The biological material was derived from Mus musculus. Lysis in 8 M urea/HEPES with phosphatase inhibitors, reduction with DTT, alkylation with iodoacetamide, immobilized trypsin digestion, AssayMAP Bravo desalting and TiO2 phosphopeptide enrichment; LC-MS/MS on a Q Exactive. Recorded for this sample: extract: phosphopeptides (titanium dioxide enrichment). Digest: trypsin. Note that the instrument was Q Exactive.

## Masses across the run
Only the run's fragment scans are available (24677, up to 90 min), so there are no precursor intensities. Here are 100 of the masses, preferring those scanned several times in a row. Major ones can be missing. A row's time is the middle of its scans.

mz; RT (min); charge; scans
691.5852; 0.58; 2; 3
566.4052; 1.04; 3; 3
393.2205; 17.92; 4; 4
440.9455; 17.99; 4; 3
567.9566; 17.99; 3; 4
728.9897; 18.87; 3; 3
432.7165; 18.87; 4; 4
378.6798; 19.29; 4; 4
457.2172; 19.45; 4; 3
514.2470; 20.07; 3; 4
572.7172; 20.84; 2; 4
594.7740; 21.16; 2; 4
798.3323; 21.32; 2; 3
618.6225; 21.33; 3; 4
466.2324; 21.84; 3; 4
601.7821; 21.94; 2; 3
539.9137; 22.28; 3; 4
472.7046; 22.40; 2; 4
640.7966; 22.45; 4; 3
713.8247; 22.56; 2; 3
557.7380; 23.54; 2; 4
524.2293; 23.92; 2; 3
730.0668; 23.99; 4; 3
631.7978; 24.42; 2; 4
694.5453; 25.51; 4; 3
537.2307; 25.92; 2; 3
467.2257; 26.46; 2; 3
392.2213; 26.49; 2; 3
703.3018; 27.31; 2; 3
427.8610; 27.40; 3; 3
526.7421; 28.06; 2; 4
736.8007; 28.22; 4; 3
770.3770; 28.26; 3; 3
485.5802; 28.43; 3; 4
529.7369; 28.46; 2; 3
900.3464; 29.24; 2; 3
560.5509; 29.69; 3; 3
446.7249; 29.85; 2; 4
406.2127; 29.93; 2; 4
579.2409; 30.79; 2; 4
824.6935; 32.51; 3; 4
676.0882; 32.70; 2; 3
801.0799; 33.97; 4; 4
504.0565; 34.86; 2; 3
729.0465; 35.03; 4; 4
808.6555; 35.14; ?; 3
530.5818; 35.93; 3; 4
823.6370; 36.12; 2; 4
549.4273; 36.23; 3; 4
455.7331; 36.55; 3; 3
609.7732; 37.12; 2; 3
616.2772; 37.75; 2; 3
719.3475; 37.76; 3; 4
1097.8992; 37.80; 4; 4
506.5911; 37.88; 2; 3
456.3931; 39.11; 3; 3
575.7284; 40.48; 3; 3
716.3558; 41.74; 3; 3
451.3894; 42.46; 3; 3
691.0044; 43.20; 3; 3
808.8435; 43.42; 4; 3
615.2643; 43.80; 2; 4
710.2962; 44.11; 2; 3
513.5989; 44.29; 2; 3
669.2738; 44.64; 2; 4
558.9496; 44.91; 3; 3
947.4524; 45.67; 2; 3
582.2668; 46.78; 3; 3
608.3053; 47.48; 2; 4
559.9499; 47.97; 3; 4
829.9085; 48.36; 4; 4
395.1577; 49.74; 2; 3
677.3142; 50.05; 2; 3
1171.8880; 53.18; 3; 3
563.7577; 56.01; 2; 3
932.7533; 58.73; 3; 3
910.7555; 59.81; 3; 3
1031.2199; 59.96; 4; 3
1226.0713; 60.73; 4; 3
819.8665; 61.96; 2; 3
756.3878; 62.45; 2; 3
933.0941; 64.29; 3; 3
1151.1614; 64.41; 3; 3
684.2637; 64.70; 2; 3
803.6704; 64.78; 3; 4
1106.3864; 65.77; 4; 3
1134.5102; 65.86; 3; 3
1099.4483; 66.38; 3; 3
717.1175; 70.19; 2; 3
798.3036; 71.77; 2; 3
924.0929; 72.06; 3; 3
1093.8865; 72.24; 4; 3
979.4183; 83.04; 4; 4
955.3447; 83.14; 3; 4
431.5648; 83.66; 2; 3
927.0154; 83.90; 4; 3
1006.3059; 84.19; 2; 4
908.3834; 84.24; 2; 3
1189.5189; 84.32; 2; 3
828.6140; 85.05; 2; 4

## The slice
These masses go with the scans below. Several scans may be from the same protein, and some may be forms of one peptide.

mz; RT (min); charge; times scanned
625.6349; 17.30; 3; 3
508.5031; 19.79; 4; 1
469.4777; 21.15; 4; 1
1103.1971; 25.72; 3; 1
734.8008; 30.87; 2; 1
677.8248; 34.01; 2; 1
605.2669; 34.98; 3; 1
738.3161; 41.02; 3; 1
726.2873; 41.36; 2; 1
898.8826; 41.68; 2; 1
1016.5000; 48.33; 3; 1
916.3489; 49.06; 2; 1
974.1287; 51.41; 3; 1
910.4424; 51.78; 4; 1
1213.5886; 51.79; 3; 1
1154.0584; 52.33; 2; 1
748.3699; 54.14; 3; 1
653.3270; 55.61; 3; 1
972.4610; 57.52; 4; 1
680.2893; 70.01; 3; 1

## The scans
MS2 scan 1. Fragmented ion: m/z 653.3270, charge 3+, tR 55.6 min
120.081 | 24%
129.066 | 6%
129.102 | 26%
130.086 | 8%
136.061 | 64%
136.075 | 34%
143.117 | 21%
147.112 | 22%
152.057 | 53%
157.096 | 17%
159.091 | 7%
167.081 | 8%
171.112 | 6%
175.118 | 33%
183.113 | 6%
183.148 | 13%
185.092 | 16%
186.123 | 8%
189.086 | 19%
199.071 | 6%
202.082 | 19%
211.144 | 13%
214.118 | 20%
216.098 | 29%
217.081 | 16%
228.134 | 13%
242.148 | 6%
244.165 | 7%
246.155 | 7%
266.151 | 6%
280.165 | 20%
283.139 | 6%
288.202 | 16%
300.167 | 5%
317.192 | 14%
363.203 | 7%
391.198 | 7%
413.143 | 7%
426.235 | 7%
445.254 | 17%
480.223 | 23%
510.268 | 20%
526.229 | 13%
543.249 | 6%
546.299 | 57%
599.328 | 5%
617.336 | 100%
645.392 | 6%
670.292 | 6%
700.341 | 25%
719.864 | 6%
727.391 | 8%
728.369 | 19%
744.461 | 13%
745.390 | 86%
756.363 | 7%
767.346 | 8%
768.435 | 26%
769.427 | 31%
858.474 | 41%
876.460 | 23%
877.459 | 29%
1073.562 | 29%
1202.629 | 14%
Best hit: [+43.0058]-GINSNNLESQLQATQAAR, 75% / something unlisted, 25%
Peaks accounted for: y1 = 175.118; a2 = 186.123; b2 = 214.118; y2 = 246.155; a3 = 300.167; y3 = 317.192; y4 = 445.254; y5 = 546.299; y6-H2O = 599.328; y6 = 617.336; y7-H2O = 727.391; y7-NH3 = 728.369; y7 = 745.390; b7 = 756.363; y8 = 858.474; y10 = 1073.562; y11 = 1202.629

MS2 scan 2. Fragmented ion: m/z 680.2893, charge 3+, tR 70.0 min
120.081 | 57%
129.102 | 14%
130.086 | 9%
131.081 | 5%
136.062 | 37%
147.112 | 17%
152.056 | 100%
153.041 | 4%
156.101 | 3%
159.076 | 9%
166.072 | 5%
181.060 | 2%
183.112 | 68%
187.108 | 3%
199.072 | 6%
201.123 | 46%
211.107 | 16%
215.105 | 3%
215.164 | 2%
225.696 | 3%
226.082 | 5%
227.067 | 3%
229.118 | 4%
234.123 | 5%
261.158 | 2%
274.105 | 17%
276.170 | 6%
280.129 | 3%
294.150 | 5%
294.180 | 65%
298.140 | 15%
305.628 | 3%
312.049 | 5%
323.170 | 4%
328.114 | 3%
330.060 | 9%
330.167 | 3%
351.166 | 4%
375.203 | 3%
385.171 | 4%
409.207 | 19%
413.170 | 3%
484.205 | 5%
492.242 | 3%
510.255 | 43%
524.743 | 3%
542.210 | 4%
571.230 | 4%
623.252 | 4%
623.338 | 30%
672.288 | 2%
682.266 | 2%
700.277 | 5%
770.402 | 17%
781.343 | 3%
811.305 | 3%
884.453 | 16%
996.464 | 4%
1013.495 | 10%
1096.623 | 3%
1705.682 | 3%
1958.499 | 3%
Best hit: EVSADVS[+79.9663]EEENFLTDFK, 70% / EVS[+79.9663]ADVSEEENFLTDFK, 30%
Positional isomers that this scan does not fully resolve.
Peaks accounted for (first sequence): immonium F = 120.081; y1-H2O = 129.102; y1-NH3 = 130.086; SA-CO internal = 131.081; y1 = 147.112; SA internal = 159.076; VS internal = 187.108; a2 = 201.123; b2-H2O = 211.107; b2 = 229.118; FL internal = 261.158; SAD internal = 274.105; y2-H2O = 276.170; y2 = 294.180; b3-H2O = 298.140; LTD internal = 330.167; NFL internal = 375.203; y3 = 409.207; b5-H2O = 484.205; y4-H2O = 492.242; y4 = 510.255; y5 = 623.338; y6 = 770.402; y7 = 884.453; y8-NH3 = 996.464; y8 = 1013.495; y14-H2O = 1705.682

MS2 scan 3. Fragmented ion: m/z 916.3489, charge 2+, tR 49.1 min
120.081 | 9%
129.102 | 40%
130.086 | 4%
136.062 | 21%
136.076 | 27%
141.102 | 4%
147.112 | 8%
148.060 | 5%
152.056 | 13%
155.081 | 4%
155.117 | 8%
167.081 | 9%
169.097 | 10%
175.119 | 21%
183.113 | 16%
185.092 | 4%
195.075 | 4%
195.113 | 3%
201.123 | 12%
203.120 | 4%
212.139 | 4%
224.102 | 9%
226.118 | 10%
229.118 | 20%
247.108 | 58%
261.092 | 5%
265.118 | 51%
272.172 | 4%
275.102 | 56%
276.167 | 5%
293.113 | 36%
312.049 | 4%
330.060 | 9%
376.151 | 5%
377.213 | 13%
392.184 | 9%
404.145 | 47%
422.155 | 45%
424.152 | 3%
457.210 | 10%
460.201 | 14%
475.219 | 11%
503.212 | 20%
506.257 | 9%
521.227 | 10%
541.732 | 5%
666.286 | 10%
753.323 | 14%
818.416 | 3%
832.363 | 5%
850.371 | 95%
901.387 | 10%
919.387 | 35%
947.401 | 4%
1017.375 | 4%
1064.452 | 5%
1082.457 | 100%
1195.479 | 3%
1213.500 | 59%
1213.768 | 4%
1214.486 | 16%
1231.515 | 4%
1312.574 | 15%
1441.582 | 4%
Best hit: EYEVMYS[+79.9663]PSC[+57.0215]ETTR, 99%
Peaks accounted for: immonium Y = 136.076; PS-H2O internal = 167.081; y1 = 175.119; PS internal = 185.092; EV-CO internal = 201.123; EV internal = 229.118; a2 = 265.118; b2-H2O = 275.102; y2 = 276.167; b2 = 293.113; y3 = 377.213; YEV internal = 392.184; b3-H2O = 404.145; b3 = 422.155; y8-H3PO4++ = 460.201; b4-H2O = 503.212; y4 = 506.257; b4 = 521.227; y9-H3PO4++ = 541.732; y5 = 666.286; y6 = 753.323; y7-H2O = 832.363; y7 = 850.371; y8-H3PO4 = 919.387; y8 = 1017.375; y9-H3PO4 = 1082.457; y10-H3PO4 = 1213.500; y11-H3PO4 = 1312.574

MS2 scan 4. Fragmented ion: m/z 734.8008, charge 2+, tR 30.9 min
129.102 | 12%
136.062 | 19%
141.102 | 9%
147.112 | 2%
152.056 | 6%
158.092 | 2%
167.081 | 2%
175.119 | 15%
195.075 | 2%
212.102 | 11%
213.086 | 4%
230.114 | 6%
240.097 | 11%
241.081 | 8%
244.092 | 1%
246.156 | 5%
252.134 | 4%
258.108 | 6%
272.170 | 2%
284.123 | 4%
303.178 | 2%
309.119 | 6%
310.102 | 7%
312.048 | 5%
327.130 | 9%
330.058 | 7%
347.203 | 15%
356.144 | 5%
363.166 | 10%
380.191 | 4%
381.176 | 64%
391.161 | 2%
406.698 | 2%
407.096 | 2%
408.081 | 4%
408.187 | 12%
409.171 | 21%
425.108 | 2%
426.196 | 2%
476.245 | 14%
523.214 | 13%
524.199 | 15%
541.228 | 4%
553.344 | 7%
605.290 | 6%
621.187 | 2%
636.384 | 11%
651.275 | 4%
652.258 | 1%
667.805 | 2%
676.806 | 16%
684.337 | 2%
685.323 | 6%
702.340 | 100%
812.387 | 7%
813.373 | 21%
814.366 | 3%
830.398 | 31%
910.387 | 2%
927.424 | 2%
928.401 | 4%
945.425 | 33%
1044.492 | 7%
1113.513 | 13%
Best hit: QES[+79.9663]VDQPEETAR, 99%
Peaks accounted for: y1-NH3 = 158.092; y1 = 175.119; a2 = 230.114; b2-H2O = 240.097; b2-NH3 = 241.081; DQ internal = 244.092; y2 = 246.156; b2 = 258.108; b3-H3PO4 = 327.130; y3 = 347.203; PEE internal = 356.144; y7-H2O++ = 406.698; b3-H2O = 407.096; b3-NH3 = 408.081; b3 = 425.108; b4-H3PO4 = 426.196; y4 = 476.245; b5-H3PO4 = 541.228; y5 = 605.290; b5-H2O = 621.187; y6 = 702.340; y7-H2O = 812.387; y7-NH3 = 813.373; y7 = 830.398; y8-NH3 = 928.401; y8 = 945.425; y9 = 1044.492; y10-H3PO4 = 1113.513

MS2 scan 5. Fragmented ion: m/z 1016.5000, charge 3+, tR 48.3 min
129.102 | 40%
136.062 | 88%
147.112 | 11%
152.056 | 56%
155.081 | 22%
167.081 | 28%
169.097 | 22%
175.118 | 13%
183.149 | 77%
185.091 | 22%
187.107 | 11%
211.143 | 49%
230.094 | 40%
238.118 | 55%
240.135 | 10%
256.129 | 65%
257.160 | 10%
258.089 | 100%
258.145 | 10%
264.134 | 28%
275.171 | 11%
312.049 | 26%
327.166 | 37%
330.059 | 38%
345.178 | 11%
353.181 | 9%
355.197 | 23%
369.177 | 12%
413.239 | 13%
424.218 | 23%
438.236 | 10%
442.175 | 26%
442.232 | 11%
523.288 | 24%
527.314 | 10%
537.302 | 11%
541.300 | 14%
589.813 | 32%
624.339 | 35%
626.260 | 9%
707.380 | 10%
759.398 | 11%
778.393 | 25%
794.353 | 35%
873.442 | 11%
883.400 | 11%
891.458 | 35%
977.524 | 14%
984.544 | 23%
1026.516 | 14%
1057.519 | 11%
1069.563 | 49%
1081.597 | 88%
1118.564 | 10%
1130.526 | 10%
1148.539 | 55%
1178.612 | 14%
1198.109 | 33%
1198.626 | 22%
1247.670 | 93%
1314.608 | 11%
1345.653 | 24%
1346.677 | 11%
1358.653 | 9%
Best hit: VSSAPIPC[+57.0215]PSPSPAPSAVPS[+79.9663]PPKNVAAEQK, 90%
Peaks accounted for: y1-H2O = 129.102; y1 = 147.112; b2-H2O = 169.097; b2 = 187.107; b3-H2O = 256.129; y2-H2O = 257.160; y2-NH3 = 258.145; y2 = 275.171; b4-H2O = 327.166; b4 = 345.178; PSPA internal = 353.181; PSAV internal = 355.197; PSPS internal = 369.177; b5-H2O = 424.218; PC[+57.0215]PS internal = 442.175; b5 = 442.232; PAPSAV internal = 523.288; b6-H2O = 537.302; y10++ = 541.300; y12-H3PO4++ = 624.339; PC[+57.0215]PSPS internal = 626.260; y7 = 759.398; y20-H3PO4++ = 977.524; y9 = 984.544; y20++ = 1026.516; y22-H3PO4++ = 1069.563; y10 = 1081.597; y22++ = 1118.564; y24-H3PO4++ = 1198.109; y12-H3PO4 = 1247.670; y12 = 1345.653

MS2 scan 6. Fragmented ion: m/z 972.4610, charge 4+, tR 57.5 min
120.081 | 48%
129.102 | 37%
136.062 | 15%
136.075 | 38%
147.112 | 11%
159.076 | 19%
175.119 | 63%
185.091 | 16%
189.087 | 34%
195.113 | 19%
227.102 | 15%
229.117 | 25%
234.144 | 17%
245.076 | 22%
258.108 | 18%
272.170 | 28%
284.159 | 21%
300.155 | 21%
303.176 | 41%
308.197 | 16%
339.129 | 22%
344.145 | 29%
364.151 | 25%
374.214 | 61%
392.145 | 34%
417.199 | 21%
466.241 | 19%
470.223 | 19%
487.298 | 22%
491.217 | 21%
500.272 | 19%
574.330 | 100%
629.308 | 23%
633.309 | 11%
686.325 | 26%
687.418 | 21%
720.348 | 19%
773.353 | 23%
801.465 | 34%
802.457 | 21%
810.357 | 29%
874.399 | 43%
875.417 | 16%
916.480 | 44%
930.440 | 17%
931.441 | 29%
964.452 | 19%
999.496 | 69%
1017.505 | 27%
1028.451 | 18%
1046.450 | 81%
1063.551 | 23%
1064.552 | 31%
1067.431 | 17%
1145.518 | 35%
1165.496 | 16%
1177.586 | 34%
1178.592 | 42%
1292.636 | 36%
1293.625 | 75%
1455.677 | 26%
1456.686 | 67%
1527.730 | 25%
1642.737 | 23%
Best hit: ALDEVTSSQPPPPPPPPPPTQEAQETT[+79.9663]PSLDEELSK, 25% / ALDEVTSSQPPPPPPPPPPTQEAQET[+79.9663]TPSLDEELSK, 20% / ALDEVTSSQPPPPPPPPPPTQEAQETTPS[+79.9663]LDEELSK, 5% / something unlisted, 50%
Positional isomers that this scan does not fully resolve.
Peaks accounted for (first sequence): y1-H2O = 129.102; y1 = 147.112; y2 = 234.144; b3 = 300.155; b6 = 629.308; y6 = 720.348; b9 = 931.441; y9-H2O = 999.496; y9 = 1017.505

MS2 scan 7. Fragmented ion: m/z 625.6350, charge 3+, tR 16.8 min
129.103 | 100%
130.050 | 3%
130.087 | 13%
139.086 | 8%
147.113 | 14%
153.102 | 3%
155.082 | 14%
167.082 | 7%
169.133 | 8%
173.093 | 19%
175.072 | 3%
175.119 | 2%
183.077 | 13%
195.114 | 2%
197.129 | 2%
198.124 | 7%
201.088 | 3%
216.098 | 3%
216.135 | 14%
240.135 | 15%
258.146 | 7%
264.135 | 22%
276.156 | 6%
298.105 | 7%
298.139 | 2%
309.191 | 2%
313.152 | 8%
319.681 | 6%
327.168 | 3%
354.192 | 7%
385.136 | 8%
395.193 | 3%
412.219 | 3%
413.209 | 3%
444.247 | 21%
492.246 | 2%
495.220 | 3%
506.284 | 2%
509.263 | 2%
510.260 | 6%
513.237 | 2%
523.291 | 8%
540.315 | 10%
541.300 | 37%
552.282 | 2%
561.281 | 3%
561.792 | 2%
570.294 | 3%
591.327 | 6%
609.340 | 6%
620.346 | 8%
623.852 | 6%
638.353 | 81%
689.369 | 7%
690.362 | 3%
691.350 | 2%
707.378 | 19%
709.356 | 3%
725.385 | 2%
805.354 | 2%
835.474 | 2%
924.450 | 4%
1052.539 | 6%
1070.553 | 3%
Best hit: EADSKPVSQKS[+79.9663]PPPAEK, 98%
Peaks accounted for: y1-H2O = 129.103; y1-NH3 = 130.087; y1 = 147.113; PV-CO internal = 169.133; a2 = 173.093; b2-H2O = 183.077; PP internal = 195.114; PV internal = 197.129; SK-H2O internal = 198.124; b2 = 201.088; SQ internal = 216.098; SK internal = 216.135; y2-H2O = 258.146; y2 = 276.156; b3-H2O = 298.105; PAE internal = 298.139; y6++ = 319.681; y7-H3PO4++ = 354.192; b4-H2O = 385.136; PPAE internal = 395.193; PVSQ internal = 412.219; y4 = 444.247; PPPAE internal = 492.246; b5-H2O = 513.237; y5-H2O = 523.291; PVSQK internal = 540.315; y5 = 541.300; b11-H3PO4++ = 570.294; y6-H2O = 620.346; y12-H3PO4++ = 623.852; y6 = 638.353; y7-H3PO4 = 707.378; b7-H2O = 709.356; y7 = 805.354; y8-H3PO4 = 835.474; b9-H2O = 924.450; b10-H2O = 1052.539; b10 = 1070.553

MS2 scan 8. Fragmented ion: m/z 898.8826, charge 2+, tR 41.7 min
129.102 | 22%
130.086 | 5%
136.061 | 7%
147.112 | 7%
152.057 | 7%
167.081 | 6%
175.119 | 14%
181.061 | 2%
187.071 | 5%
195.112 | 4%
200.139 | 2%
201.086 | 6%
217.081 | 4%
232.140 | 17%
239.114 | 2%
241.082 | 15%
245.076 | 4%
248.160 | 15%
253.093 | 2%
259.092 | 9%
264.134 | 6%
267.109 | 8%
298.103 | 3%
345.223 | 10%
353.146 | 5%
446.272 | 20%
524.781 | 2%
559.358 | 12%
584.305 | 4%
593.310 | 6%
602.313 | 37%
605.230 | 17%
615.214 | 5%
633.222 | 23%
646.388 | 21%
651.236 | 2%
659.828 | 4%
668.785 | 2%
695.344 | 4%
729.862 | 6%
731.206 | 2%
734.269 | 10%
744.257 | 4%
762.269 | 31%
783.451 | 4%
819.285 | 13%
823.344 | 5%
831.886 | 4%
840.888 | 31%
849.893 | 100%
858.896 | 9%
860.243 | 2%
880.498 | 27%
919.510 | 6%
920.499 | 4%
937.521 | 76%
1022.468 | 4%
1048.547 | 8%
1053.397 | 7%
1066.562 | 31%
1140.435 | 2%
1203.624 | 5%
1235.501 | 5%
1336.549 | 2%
Best hit: [-17.0265]-QES[+79.9663]ADHEGPHSLTLGR, 99%
Peaks accounted for: y1 = 175.119; AD internal = 187.071; y2 = 232.140; HE-CO internal = 239.114; b2 = 241.082; DH internal = 253.093; HE internal = 267.109; y3 = 345.223; y4 = 446.272; y10-H2O++ = 524.781; y5 = 559.358; y11-H2O++ = 593.310; y11++ = 602.313; b6-H3PO4 = 633.222; y6 = 646.388; y12++ = 659.828; y13++ = 695.344; y14-H3PO4++ = 729.862; b6 = 731.206; b7-H3PO4 = 762.269; y7 = 783.451; b8-H3PO4 = 819.285; precursor-H3PO4++ = 849.893; b7 = 860.243; y8 = 880.498; y9-H2O = 919.510; y9-NH3 = 920.499; y9 = 937.521; y10-H2O = 1048.547; b10-H3PO4 = 1053.397; y10 = 1066.562; b11-H3PO4 = 1140.435; y11 = 1203.624

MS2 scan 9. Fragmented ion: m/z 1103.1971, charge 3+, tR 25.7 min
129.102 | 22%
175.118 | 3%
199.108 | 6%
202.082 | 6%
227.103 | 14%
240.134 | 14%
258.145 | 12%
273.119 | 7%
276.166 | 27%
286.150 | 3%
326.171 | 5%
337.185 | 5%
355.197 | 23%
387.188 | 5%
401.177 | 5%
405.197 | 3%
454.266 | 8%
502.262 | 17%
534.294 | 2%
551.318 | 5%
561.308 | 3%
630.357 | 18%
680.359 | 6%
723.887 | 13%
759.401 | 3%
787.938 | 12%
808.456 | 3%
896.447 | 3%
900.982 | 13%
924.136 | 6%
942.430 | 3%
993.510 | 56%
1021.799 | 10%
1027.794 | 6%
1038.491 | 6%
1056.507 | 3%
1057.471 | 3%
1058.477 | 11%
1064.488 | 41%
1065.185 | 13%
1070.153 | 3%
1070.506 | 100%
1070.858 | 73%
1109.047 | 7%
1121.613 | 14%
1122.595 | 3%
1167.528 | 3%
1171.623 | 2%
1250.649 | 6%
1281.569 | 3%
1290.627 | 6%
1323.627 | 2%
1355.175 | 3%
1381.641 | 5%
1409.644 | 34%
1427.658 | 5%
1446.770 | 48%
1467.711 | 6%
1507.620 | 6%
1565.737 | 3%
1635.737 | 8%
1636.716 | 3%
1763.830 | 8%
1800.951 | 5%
Best hit: SNAVS[+79.9663]PTRNEENGAPEKPVEKPHEKPETR, 95%
Peaks accounted for: y1 = 175.118; PT internal = 199.108; b2 = 202.082; PE internal = 227.103; EK-H2O internal = 240.134; EK internal = 258.145; b3 = 273.119; y2 = 276.166; PVE internal = 326.171; PEK-H2O internal = 337.185; PEK internal = 355.197; EKPV internal = 454.266; y4 = 502.262; PEKPV internal = 551.318; y9++ = 561.308; y5 = 630.357; PEKPVE internal = 680.359; y12++ = 723.887; y6 = 759.401; y13++ = 787.938; y7 = 896.447; y15++ = 900.982; y8 = 993.510; b10-H3PO4 = 1038.491; b21-H3PO4++ = 1109.047; y9 = 1121.613; b11-H3PO4 = 1167.528; y10 = 1250.649; b12-H3PO4 = 1281.569; b24-H3PO4++ = 1290.627; b14-H3PO4 = 1409.644; y12 = 1446.770; b27-H3PO4++ = 1467.711; b14 = 1507.620; b16-H3PO4 = 1635.737; b17-H3PO4 = 1763.830; y15 = 1800.951

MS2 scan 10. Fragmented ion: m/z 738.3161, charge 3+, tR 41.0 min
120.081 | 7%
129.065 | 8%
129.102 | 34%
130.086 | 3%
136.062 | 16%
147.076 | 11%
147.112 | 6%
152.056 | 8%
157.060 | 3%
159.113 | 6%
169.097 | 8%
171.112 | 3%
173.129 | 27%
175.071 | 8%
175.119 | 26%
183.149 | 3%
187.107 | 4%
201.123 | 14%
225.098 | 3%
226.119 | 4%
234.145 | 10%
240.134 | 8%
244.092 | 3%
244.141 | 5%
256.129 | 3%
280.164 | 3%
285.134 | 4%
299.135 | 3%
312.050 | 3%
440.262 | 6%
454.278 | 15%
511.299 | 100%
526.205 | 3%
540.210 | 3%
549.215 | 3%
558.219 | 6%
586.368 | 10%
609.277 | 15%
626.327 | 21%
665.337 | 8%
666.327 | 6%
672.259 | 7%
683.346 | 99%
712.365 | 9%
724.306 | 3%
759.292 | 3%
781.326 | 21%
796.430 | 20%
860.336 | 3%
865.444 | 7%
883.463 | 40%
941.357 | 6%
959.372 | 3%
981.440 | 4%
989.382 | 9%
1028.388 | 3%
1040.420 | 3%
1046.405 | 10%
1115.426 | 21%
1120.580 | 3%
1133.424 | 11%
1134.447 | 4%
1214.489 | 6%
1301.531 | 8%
Best hit: SSSGSEHSTEGSVSLGDGPLS[+79.9663]R, 99%
Peaks accounted for: a2 = 147.076; b2-H2O = 157.060; SV-CO internal = 159.113; SV-H2O internal = 169.097; LG internal = 171.112; SL-CO internal = 173.129; b2 = 175.071; y1 = 175.119; SV internal = 187.107; SL internal = 201.123; HS internal = 225.098; b3-H2O = 244.092; y2-H3PO4 = 244.141; y4-H3PO4 = 454.278; y5-H3PO4 = 511.299; b12-H2O++ = 558.219; y5 = 609.277; y6-H3PO4 = 626.327; b7 = 672.259; y7-H3PO4 = 683.346; y6 = 724.306; b8 = 759.292; y7 = 781.326; y8-H3PO4 = 796.430; b9 = 860.336; y9-H3PO4 = 883.463; y9 = 981.440; b10 = 989.382; b11-H2O = 1028.388; b11 = 1046.405; b12-H2O = 1115.426; b12 = 1133.424; b13-H2O = 1214.489; b14-H2O = 1301.531

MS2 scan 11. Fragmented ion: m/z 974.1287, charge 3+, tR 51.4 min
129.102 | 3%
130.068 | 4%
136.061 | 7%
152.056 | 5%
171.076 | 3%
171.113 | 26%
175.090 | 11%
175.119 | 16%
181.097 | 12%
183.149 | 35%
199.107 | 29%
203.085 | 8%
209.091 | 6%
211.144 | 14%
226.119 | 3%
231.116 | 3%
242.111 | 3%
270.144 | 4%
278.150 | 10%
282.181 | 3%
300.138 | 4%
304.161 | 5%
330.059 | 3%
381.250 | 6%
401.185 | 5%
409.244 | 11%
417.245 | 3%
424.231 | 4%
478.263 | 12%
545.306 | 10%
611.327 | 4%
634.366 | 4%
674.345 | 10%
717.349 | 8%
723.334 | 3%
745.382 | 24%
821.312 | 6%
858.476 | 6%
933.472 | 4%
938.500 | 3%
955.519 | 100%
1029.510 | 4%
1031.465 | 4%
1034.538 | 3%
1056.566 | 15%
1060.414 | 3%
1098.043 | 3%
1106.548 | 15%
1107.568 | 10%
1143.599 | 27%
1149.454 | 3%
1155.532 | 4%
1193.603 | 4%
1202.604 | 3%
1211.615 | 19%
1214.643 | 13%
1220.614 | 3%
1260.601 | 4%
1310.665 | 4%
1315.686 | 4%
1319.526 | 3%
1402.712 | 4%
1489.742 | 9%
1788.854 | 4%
Best hit: MAPTPIPTRS[+79.9663]PSDSSTASTPIAEQIER, 85% / MAPTPIPT[+79.9663]RSPSDSSTASTPIAEQIER, 10%
Positional isomers that this scan does not fully resolve.
Peaks accounted for (first sequence): PT-CO internal = 171.113; a2 = 175.090; y1 = 175.119; PT-H2O internal = 181.097; PI-CO internal = 183.149; PT internal = 199.107; b2 = 203.085; PI internal = 211.144; APT internal = 270.144; PIA internal = 282.181; b3 = 300.138; y2 = 304.161; b4 = 401.185; PTPI internal = 409.244; y3 = 417.245; y8++ = 478.263; y4 = 545.306; b6 = 611.327; y5 = 674.345; y6 = 745.382; y8-NH3 = 938.500; y8 = 955.519; b10-H3PO4 = 1034.538; y9 = 1056.566; y21-H3PO4++ = 1106.548; y10 = 1143.599; y21++ = 1155.532; y23-H3PO4++ = 1211.615; y11 = 1214.643; y23++ = 1260.601; y25-H3PO4++ = 1310.665; y12 = 1315.686; y13 = 1402.712; y14 = 1489.742; y17 = 1788.854

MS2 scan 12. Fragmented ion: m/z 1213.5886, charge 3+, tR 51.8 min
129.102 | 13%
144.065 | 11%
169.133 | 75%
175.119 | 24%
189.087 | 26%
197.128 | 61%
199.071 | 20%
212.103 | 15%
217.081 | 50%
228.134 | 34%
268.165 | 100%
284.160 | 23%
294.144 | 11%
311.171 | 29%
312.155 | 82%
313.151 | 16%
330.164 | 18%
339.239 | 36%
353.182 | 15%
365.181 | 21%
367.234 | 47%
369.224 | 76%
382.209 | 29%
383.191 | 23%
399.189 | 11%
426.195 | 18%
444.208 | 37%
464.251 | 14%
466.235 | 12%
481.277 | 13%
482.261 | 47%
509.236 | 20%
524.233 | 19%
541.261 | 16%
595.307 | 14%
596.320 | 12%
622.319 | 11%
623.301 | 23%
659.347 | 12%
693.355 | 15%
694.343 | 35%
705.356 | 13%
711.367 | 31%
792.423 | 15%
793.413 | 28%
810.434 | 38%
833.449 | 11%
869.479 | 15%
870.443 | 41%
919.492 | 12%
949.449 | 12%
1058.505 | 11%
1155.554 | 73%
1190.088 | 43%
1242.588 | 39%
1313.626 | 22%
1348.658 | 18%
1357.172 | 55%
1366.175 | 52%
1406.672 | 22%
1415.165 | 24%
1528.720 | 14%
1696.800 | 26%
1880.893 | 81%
Best hit: DTLNPVAVPVSS[+79.9663]PTATKPSPANTASPC[+57.0215]TSNINPPR, 75% / DTLNPVAVPVS[+79.9663]SPTATKPSPANTASPC[+57.0215]TSNINPPR, 15%
Positional isomers that this scan does not fully resolve.
Peaks accounted for (first sequence): PV-CO internal = 169.133; y1 = 175.119; a2 = 189.087; PV internal = 197.128; b2-H2O = 199.071; NP internal = 212.103; b2 = 217.081; LN internal = 228.134; PVA internal = 268.165; PVS internal = 284.160; NPV internal = 311.171; b3-H2O = 312.155; b3 = 330.164; PSPA internal = 353.182; PVAV internal = 367.234; y3 = 369.224; NPVA internal = 382.209; b4-H2O = 426.195; b4 = 444.208; y4-NH3 = 466.235; b5-NH3 = 524.233; b5 = 541.261; b6-H2O = 622.319; b6-NH3 = 623.301; b7-H2O = 693.355; b7-NH3 = 694.343; b7 = 711.367; b8-H2O = 792.423; b8-NH3 = 793.413; b8 = 810.434; y9 = 1058.505; y10 = 1155.554; y23++ = 1190.088; y11 = 1242.588; y12 = 1313.626; y27-H3PO4++ = 1366.175; y27++ = 1415.165; y14 = 1528.720; y16 = 1696.800; y18 = 1880.893

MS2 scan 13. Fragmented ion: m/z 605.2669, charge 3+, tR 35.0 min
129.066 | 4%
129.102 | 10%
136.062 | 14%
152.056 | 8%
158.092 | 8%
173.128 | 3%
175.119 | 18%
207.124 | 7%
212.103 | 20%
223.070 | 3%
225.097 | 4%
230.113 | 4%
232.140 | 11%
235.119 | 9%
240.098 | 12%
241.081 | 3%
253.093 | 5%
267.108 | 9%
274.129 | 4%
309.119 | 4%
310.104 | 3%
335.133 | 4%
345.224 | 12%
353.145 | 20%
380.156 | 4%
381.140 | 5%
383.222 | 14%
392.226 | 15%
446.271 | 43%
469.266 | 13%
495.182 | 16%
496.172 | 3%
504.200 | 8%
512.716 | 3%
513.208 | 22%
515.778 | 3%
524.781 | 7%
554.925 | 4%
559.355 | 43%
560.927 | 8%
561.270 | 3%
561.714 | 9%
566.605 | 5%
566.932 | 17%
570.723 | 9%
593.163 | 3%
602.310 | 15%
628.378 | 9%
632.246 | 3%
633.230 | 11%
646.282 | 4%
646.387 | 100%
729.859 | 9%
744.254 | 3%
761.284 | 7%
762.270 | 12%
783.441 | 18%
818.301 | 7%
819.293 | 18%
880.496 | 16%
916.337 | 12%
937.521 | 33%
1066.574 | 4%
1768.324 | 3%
Compared with scan 8, this peptide measures about 17.03 Da heavier. Shared peaks include scan 8's y4, y5, y6, y7, y8, y9, y10 and y11++.
Best hit: QES[+79.9663]ADHEGPHSLTLGR, 99%
Peaks accounted for: y1-NH3 = 158.092; y1 = 175.119; PH-CO internal = 207.124; HS internal = 225.097; a2 = 230.113; y2 = 232.140; PH internal = 235.119; b2-H2O = 240.098; b2-NH3 = 241.081; DH internal = 253.093; HE internal = 267.108; y3 = 345.224; y7-H2O++ = 383.222; y7++ = 392.226; y4 = 446.271; y9++ = 469.266; y10-H2O++ = 524.781; y5 = 559.355; b5-H2O = 593.163; y11++ = 602.310; y6-H2O = 628.378; y6 = 646.387; y14-H3PO4++ = 729.859; y7 = 783.441; y8 = 880.496; y9 = 937.521; y10 = 1066.574

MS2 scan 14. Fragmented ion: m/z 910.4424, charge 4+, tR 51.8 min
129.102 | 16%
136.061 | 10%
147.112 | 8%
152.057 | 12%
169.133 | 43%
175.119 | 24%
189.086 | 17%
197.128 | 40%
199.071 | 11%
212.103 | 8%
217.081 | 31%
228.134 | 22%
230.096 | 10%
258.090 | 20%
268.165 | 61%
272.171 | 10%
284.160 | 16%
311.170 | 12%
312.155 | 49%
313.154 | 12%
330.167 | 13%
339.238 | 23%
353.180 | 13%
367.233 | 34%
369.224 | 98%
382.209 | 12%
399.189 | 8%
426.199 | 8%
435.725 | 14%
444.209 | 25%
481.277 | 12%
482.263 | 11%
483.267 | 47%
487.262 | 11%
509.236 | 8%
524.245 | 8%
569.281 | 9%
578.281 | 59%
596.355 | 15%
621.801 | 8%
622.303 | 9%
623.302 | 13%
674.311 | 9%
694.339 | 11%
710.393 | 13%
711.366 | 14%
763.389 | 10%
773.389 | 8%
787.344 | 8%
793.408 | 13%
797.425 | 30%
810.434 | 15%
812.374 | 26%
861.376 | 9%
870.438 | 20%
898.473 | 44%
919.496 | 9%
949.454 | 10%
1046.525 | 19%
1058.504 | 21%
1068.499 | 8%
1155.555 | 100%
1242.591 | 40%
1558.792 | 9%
Best hit: DTLNPVAVPVSSPTATKPS[+79.9663]PANTASPC[+57.0215]TSNINPPR, 45% / DTLNPVAVPVSS[+79.9663]PTATKPSPANTASPC[+57.0215]TSNINPPR, 35% / DTLNPVAVPVS[+79.9663]SPTATKPSPANTASPC[+57.0215]TSNINPPR, 10% / DTLNPVAVPVSSPTAT[+79.9663]KPSPANTASPC[+57.0215]TSNINPPR, 5%
Positional isomers that this scan does not fully resolve.
Peaks accounted for (first sequence): PV-CO internal = 169.133; y1 = 175.119; a2 = 189.086; PV internal = 197.128; b2-H2O = 199.071; NP internal = 212.103; b2 = 217.081; LN internal = 228.134; PC[+57.0215]-CO internal = 230.096; PC[+57.0215] internal = 258.090; PVA internal = 268.165; y2 = 272.171; PVS internal = 284.160; NPV internal = 311.170; b3-H2O = 312.155; b3 = 330.167; PVAV internal = 367.233; y3 = 369.224; NPVA internal = 382.209; b4-H2O = 426.199; b4 = 444.209; y4 = 483.267; y10-H2O++ = 569.281; y10++ = 578.281; y5 = 596.355; y11++ = 621.801; y11++ iso1 = 622.303; b6-NH3 = 623.302; b7-NH3 = 694.339; y6 = 710.393; b7 = 711.366; b8-NH3 = 793.408; y7 = 797.425; b8 = 810.434; y8 = 898.473; y9 = 1058.504; y10 = 1155.555; y11 = 1242.591

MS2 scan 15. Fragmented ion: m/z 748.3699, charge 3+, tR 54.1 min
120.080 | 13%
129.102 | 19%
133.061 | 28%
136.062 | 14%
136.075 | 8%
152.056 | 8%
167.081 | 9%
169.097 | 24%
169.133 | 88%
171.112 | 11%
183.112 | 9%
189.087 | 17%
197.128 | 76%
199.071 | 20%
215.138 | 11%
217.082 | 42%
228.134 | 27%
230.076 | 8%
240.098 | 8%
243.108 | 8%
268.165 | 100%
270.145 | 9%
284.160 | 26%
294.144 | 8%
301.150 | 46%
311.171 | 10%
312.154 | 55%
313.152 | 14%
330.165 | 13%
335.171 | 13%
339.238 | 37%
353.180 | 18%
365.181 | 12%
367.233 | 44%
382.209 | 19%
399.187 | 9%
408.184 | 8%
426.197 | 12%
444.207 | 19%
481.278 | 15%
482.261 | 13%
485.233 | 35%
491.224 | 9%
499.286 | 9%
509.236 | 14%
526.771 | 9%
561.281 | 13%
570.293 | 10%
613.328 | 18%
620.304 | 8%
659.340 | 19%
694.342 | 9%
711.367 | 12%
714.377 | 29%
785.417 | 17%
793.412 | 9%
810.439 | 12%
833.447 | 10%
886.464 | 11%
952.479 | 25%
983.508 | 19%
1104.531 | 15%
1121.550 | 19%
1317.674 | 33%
Best hit: DTLNPVAVPVSS[+79.9663]PTATKPSPAN, 90% / DTLNPVAVPVS[+79.9663]SPTATKPSPAN, 5%
Positional isomers that this scan does not fully resolve.
Peaks accounted for (first sequence): y1 = 133.061; a2 = 189.087; b2-H2O = 199.071; b2 = 217.082; PVA internal = 268.165; PTA internal = 270.145; PVS internal = 284.160; y3 = 301.150; NPV internal = 311.171; b3-H2O = 312.154; b3 = 330.165; PSPA internal = 353.180; PVAV internal = 367.233; NPVA internal = 382.209; b4-H2O = 426.197; b4 = 444.207; y5 = 485.233; PTATK internal = 499.286; y11-H3PO4++ = 526.771; y12-H3PO4++ = 570.293; y6 = 613.328; b7-NH3 = 694.342; b7 = 711.367; y7 = 714.377; y8 = 785.417; b8-NH3 = 793.412; b8 = 810.439; y9 = 886.464; y10 = 983.508

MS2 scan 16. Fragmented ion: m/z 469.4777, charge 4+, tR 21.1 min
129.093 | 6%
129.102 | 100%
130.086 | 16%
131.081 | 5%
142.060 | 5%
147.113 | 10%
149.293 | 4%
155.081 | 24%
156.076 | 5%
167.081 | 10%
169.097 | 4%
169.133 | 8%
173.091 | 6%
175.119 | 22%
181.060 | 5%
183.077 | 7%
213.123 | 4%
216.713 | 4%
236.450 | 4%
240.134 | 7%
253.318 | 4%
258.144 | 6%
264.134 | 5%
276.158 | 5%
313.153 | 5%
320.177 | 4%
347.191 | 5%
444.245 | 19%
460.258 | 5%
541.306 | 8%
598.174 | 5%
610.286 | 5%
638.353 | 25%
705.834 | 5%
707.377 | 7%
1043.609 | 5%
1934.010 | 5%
The same neutral mass as scan 7, at another charge, but 4 min later. Recurring here: scan 7's y1, y2, y4, y5 and y6.
Best hit: EADSKPVSQKS[+79.9663]PPPAEK, 75% / EADSKPVS[+79.9663]QKSPPPAEK, 5% / EADS[+79.9663]KPVSQKSPPPAEK, 5%
Positional isomers that this scan does not fully resolve.
Peaks accounted for (first sequence): y1-H2O = 129.102; y1-NH3 = 130.086; y1 = 147.113; a2 = 173.091; b2-H2O = 183.077; y2-H2O = 258.144; y2 = 276.158; y3 = 347.191; y4 = 444.245; y5 = 541.306; b6-H2O = 610.286; y6 = 638.353; y7-H3PO4 = 707.377

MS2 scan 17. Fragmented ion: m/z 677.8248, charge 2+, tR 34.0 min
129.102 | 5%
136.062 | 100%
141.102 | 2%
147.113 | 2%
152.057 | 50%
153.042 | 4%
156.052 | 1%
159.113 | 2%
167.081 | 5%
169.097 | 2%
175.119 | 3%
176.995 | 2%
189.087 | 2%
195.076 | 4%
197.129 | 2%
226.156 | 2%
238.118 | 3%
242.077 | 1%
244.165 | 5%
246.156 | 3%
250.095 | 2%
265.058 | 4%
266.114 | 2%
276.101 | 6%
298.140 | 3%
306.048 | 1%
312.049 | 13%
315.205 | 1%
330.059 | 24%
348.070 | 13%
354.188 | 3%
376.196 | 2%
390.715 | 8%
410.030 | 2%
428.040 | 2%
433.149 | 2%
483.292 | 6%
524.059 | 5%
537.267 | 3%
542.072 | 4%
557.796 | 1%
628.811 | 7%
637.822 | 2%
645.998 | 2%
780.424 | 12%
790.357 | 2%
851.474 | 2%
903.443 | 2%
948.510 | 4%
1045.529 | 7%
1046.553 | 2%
Best hit: AAPS[+79.9663]PAPAEPAAPK, 90%
Peaks accounted for: y1-H2O = 129.102; y1 = 147.113; y2-H2O = 226.156; y2 = 244.165; y3 = 315.205; y8++ = 390.715; y5 = 483.292; y12-H3PO4++ = 557.796; y8 = 780.424; y10 = 948.510

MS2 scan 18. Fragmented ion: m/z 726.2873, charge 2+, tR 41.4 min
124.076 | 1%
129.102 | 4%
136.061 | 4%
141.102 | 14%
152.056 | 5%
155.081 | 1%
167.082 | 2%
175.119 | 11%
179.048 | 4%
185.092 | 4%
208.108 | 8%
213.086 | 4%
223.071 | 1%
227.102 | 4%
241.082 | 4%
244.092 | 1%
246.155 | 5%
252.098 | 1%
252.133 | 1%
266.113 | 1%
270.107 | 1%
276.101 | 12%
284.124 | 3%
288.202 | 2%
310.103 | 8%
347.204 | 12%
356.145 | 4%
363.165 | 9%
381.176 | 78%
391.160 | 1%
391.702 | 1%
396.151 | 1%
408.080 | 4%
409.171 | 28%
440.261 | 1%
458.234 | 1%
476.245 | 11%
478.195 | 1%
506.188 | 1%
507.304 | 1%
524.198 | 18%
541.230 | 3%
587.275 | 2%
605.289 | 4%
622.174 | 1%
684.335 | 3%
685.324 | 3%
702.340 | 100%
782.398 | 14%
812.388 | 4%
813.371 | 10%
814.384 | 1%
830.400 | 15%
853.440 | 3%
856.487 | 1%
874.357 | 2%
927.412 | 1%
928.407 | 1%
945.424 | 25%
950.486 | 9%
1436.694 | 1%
Compared with scan 4, this peptide measures about 17.03 Da lighter. Recurring here: scan 4's y1, y2, y3, y4, y5, y6, y7 and y8. Moved by the same mass: scan 4's b2 to 241.082, b3 to 408.080.
Best hit: [-17.0265]-QES[+79.9663]VDQPEETAR, 99%
Peaks accounted for: y1 = 175.119; a2 = 213.086; b2-H2O = 223.071; PE internal = 227.102; b2 = 241.082; DQ internal = 244.092; y2 = 246.155; b3-H3PO4 = 310.103; y3 = 347.204; PEE internal = 356.145; b3 = 408.080; b4-H3PO4 = 409.171; y4-H2O = 458.234; y4 = 476.245; b5-H3PO4 = 524.198; y5-H2O = 587.275; y5 = 605.289; b5 = 622.174; y6-H2O = 684.335; y6 = 702.340; y7-H2O = 812.388; y7-NH3 = 813.371; y7 = 830.400; y8-H2O = 927.412; y8-NH3 = 928.407; y8 = 945.424

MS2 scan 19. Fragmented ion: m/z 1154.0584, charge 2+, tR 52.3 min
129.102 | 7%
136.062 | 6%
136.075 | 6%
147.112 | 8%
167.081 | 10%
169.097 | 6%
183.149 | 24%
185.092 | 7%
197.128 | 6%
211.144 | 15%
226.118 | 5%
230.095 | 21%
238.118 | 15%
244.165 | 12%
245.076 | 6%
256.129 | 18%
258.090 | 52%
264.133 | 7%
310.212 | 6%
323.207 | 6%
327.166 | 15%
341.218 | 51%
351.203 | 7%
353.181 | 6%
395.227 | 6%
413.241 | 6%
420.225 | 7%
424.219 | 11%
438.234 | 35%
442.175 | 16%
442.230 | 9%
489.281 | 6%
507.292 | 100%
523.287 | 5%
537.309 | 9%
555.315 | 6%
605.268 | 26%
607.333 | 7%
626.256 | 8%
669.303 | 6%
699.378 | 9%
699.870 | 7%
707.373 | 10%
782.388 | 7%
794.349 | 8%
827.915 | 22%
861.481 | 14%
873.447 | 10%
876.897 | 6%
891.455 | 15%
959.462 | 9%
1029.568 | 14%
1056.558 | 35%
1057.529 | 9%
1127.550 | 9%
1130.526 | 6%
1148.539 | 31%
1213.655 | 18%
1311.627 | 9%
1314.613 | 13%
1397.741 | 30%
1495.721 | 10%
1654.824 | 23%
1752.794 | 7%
Against scan 5, the neutral mass is about 740.38 Da lighter. Shared peaks include scan 5's b5 and y1. Shifted by that mass: that scan's y9 to 244.165 (y2 here), y10 to 341.218 (y3 here), y12 to 605.268 (y5 here).
Best hit: VSSAPIPC[+57.0215]PSPSPAPSAVPS[+79.9663]PPK, 90%
Peaks accounted for: y1-H2O = 129.102; y1 = 147.112; PS-H2O internal = 167.081; b2-H2O = 169.097; PI-CO internal = 183.149; PS internal = 185.092; VP internal = 197.128; PI internal = 211.144; PC[+57.0215]-CO internal = 230.095; y2 = 244.165; b3-H2O = 256.129; PC[+57.0215] internal = 258.090; y3-H2O = 323.207; b4-H2O = 327.166; y3 = 341.218; PSPA internal = 353.181; b5-H2O = 424.219; PC[+57.0215]PS internal = 442.175; b5 = 442.230; y5-H3PO4 = 507.292; PAPSAV internal = 523.287; b6-H2O = 537.309; b6 = 555.315; y5 = 605.268; y13-H3PO4++ = 607.333; PC[+57.0215]PSPS internal = 626.256; y15-H3PO4++ = 699.378; y17-H3PO4++ = 827.915; y9-H3PO4 = 861.481; y17++ = 876.897; y9 = 959.462; y11-H3PO4 = 1029.568; y11 = 1127.550; y13-H3PO4 = 1213.655; y13 = 1311.627; y15-H3PO4 = 1397.741; y15 = 1495.721; y17-H3PO4 = 1654.824; y17 = 1752.794

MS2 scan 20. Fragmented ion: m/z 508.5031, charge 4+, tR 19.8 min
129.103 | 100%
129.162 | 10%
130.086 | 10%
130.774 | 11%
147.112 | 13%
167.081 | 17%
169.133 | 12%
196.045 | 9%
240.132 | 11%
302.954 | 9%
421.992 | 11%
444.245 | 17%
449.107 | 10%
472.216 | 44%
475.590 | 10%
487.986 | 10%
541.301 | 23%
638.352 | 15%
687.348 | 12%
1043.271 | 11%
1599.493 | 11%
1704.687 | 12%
Compared with scan 7, this peptide measures about 156.10 Da heavier. Shared peaks include that scan's y1, y4, y5 and y6.
Best hit: READSKPVSQKS[+79.9663]PPPAEK, 75% / READSKPVS[+79.9663]QKSPPPAEK, 10%
Positional isomers that this scan does not fully resolve.
Peaks accounted for (first sequence): y1-H2O = 129.103; y1-NH3 = 130.086; y1 = 147.112; y4 = 444.245; b4 = 472.216; y5 = 541.301; y6 = 638.352; b6 = 687.348

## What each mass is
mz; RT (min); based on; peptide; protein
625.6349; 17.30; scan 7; EADSKPVSQKS[+79.9663]PPPAEK; Bag3
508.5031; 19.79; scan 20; READSKPVSQKS[+79.9663]PPPAEK (site uncertain); Bag3
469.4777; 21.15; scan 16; EADSKPVSQKS[+79.9663]PPPAEK (site uncertain); Bag3
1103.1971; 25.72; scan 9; SNAVS[+79.9663]PTRNEENGAPEKPVEKPHEKPETR; Larp4
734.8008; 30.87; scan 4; QES[+79.9663]VDQPEETAR; Sptbn4
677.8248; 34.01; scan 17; AAPS[+79.9663]PAPAEPAAPK; Bag3
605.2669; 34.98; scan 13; QES[+79.9663]ADHEGPHSLTLGR; Sptbn4
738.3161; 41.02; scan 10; SSSGSEHSTEGSVSLGDGPLS[+79.9663]R; Larp4
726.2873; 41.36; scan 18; [-17.0265]-QES[+79.9663]VDQPEETAR; Sptbn4
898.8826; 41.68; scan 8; [-17.0265]-QES[+79.9663]ADHEGPHSLTLGR; Sptbn4
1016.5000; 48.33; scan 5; VSSAPIPC[+57.0215]PSPSPAPSAVPS[+79.9663]PPKNVAAEQK; Bag3
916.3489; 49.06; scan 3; EYEVMYS[+79.9663]PSC[+57.0215]ETTR; Larp4
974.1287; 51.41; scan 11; MAPTPIPTRS[+79.9663]PSDSSTASTPIAEQIER (site uncertain); Dbn1
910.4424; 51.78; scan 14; DTLNPVAVPVSSPTATKPS[+79.9663]PANTASPC[+57.0215]TSNINPPR (site uncertain); Larp4
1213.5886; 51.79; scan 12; DTLNPVAVPVSS[+79.9663]PTATKPSPANTASPC[+57.0215]TSNINPPR (site uncertain); Larp4
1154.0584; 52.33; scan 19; VSSAPIPC[+57.0215]PSPSPAPSAVPS[+79.9663]PPK; Bag3
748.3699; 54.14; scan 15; DTLNPVAVPVSS[+79.9663]PTATKPSPAN (site uncertain); Larp4
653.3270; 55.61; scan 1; [+43.0058]-GINSNNLESQLQATQAAR (uncertain); Kpna2, if the peptide is right
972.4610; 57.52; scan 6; ALDEVTSSQPPPPPPPPPPTQEAQETT[+79.9663]PSLDEELSK (only a guess); Dbn1, if the peptide is right
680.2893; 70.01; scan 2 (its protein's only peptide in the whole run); EVSADVS[+79.9663]EEENFLTDFK (site uncertain); Ptprz1 (rests on one peptide)

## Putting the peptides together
- Scans 3, 9, 10, 12, 14 and 15: 5 peptides of La-related protein 4 (Larp4, Q8BWW4). These scans cover residues 63-76, 376-397, 568-602 and 638-666 of its 719 residues.
- Scans 4, 8, 13 and 18: 2 peptides of Spectrin beta chain (Sptbn4, Q8VIE5). These scans cover residues 2248-2259 and 2266-2281 of its 2561 residues.
- Scans 5, 7, 16, 17, 19 and 20: 5 peptides of BAG family molecular chaperone regulator 3 (Bag3, Q9JLV1). These scans cover residues 349-366 and 371-414 of its 577 residues.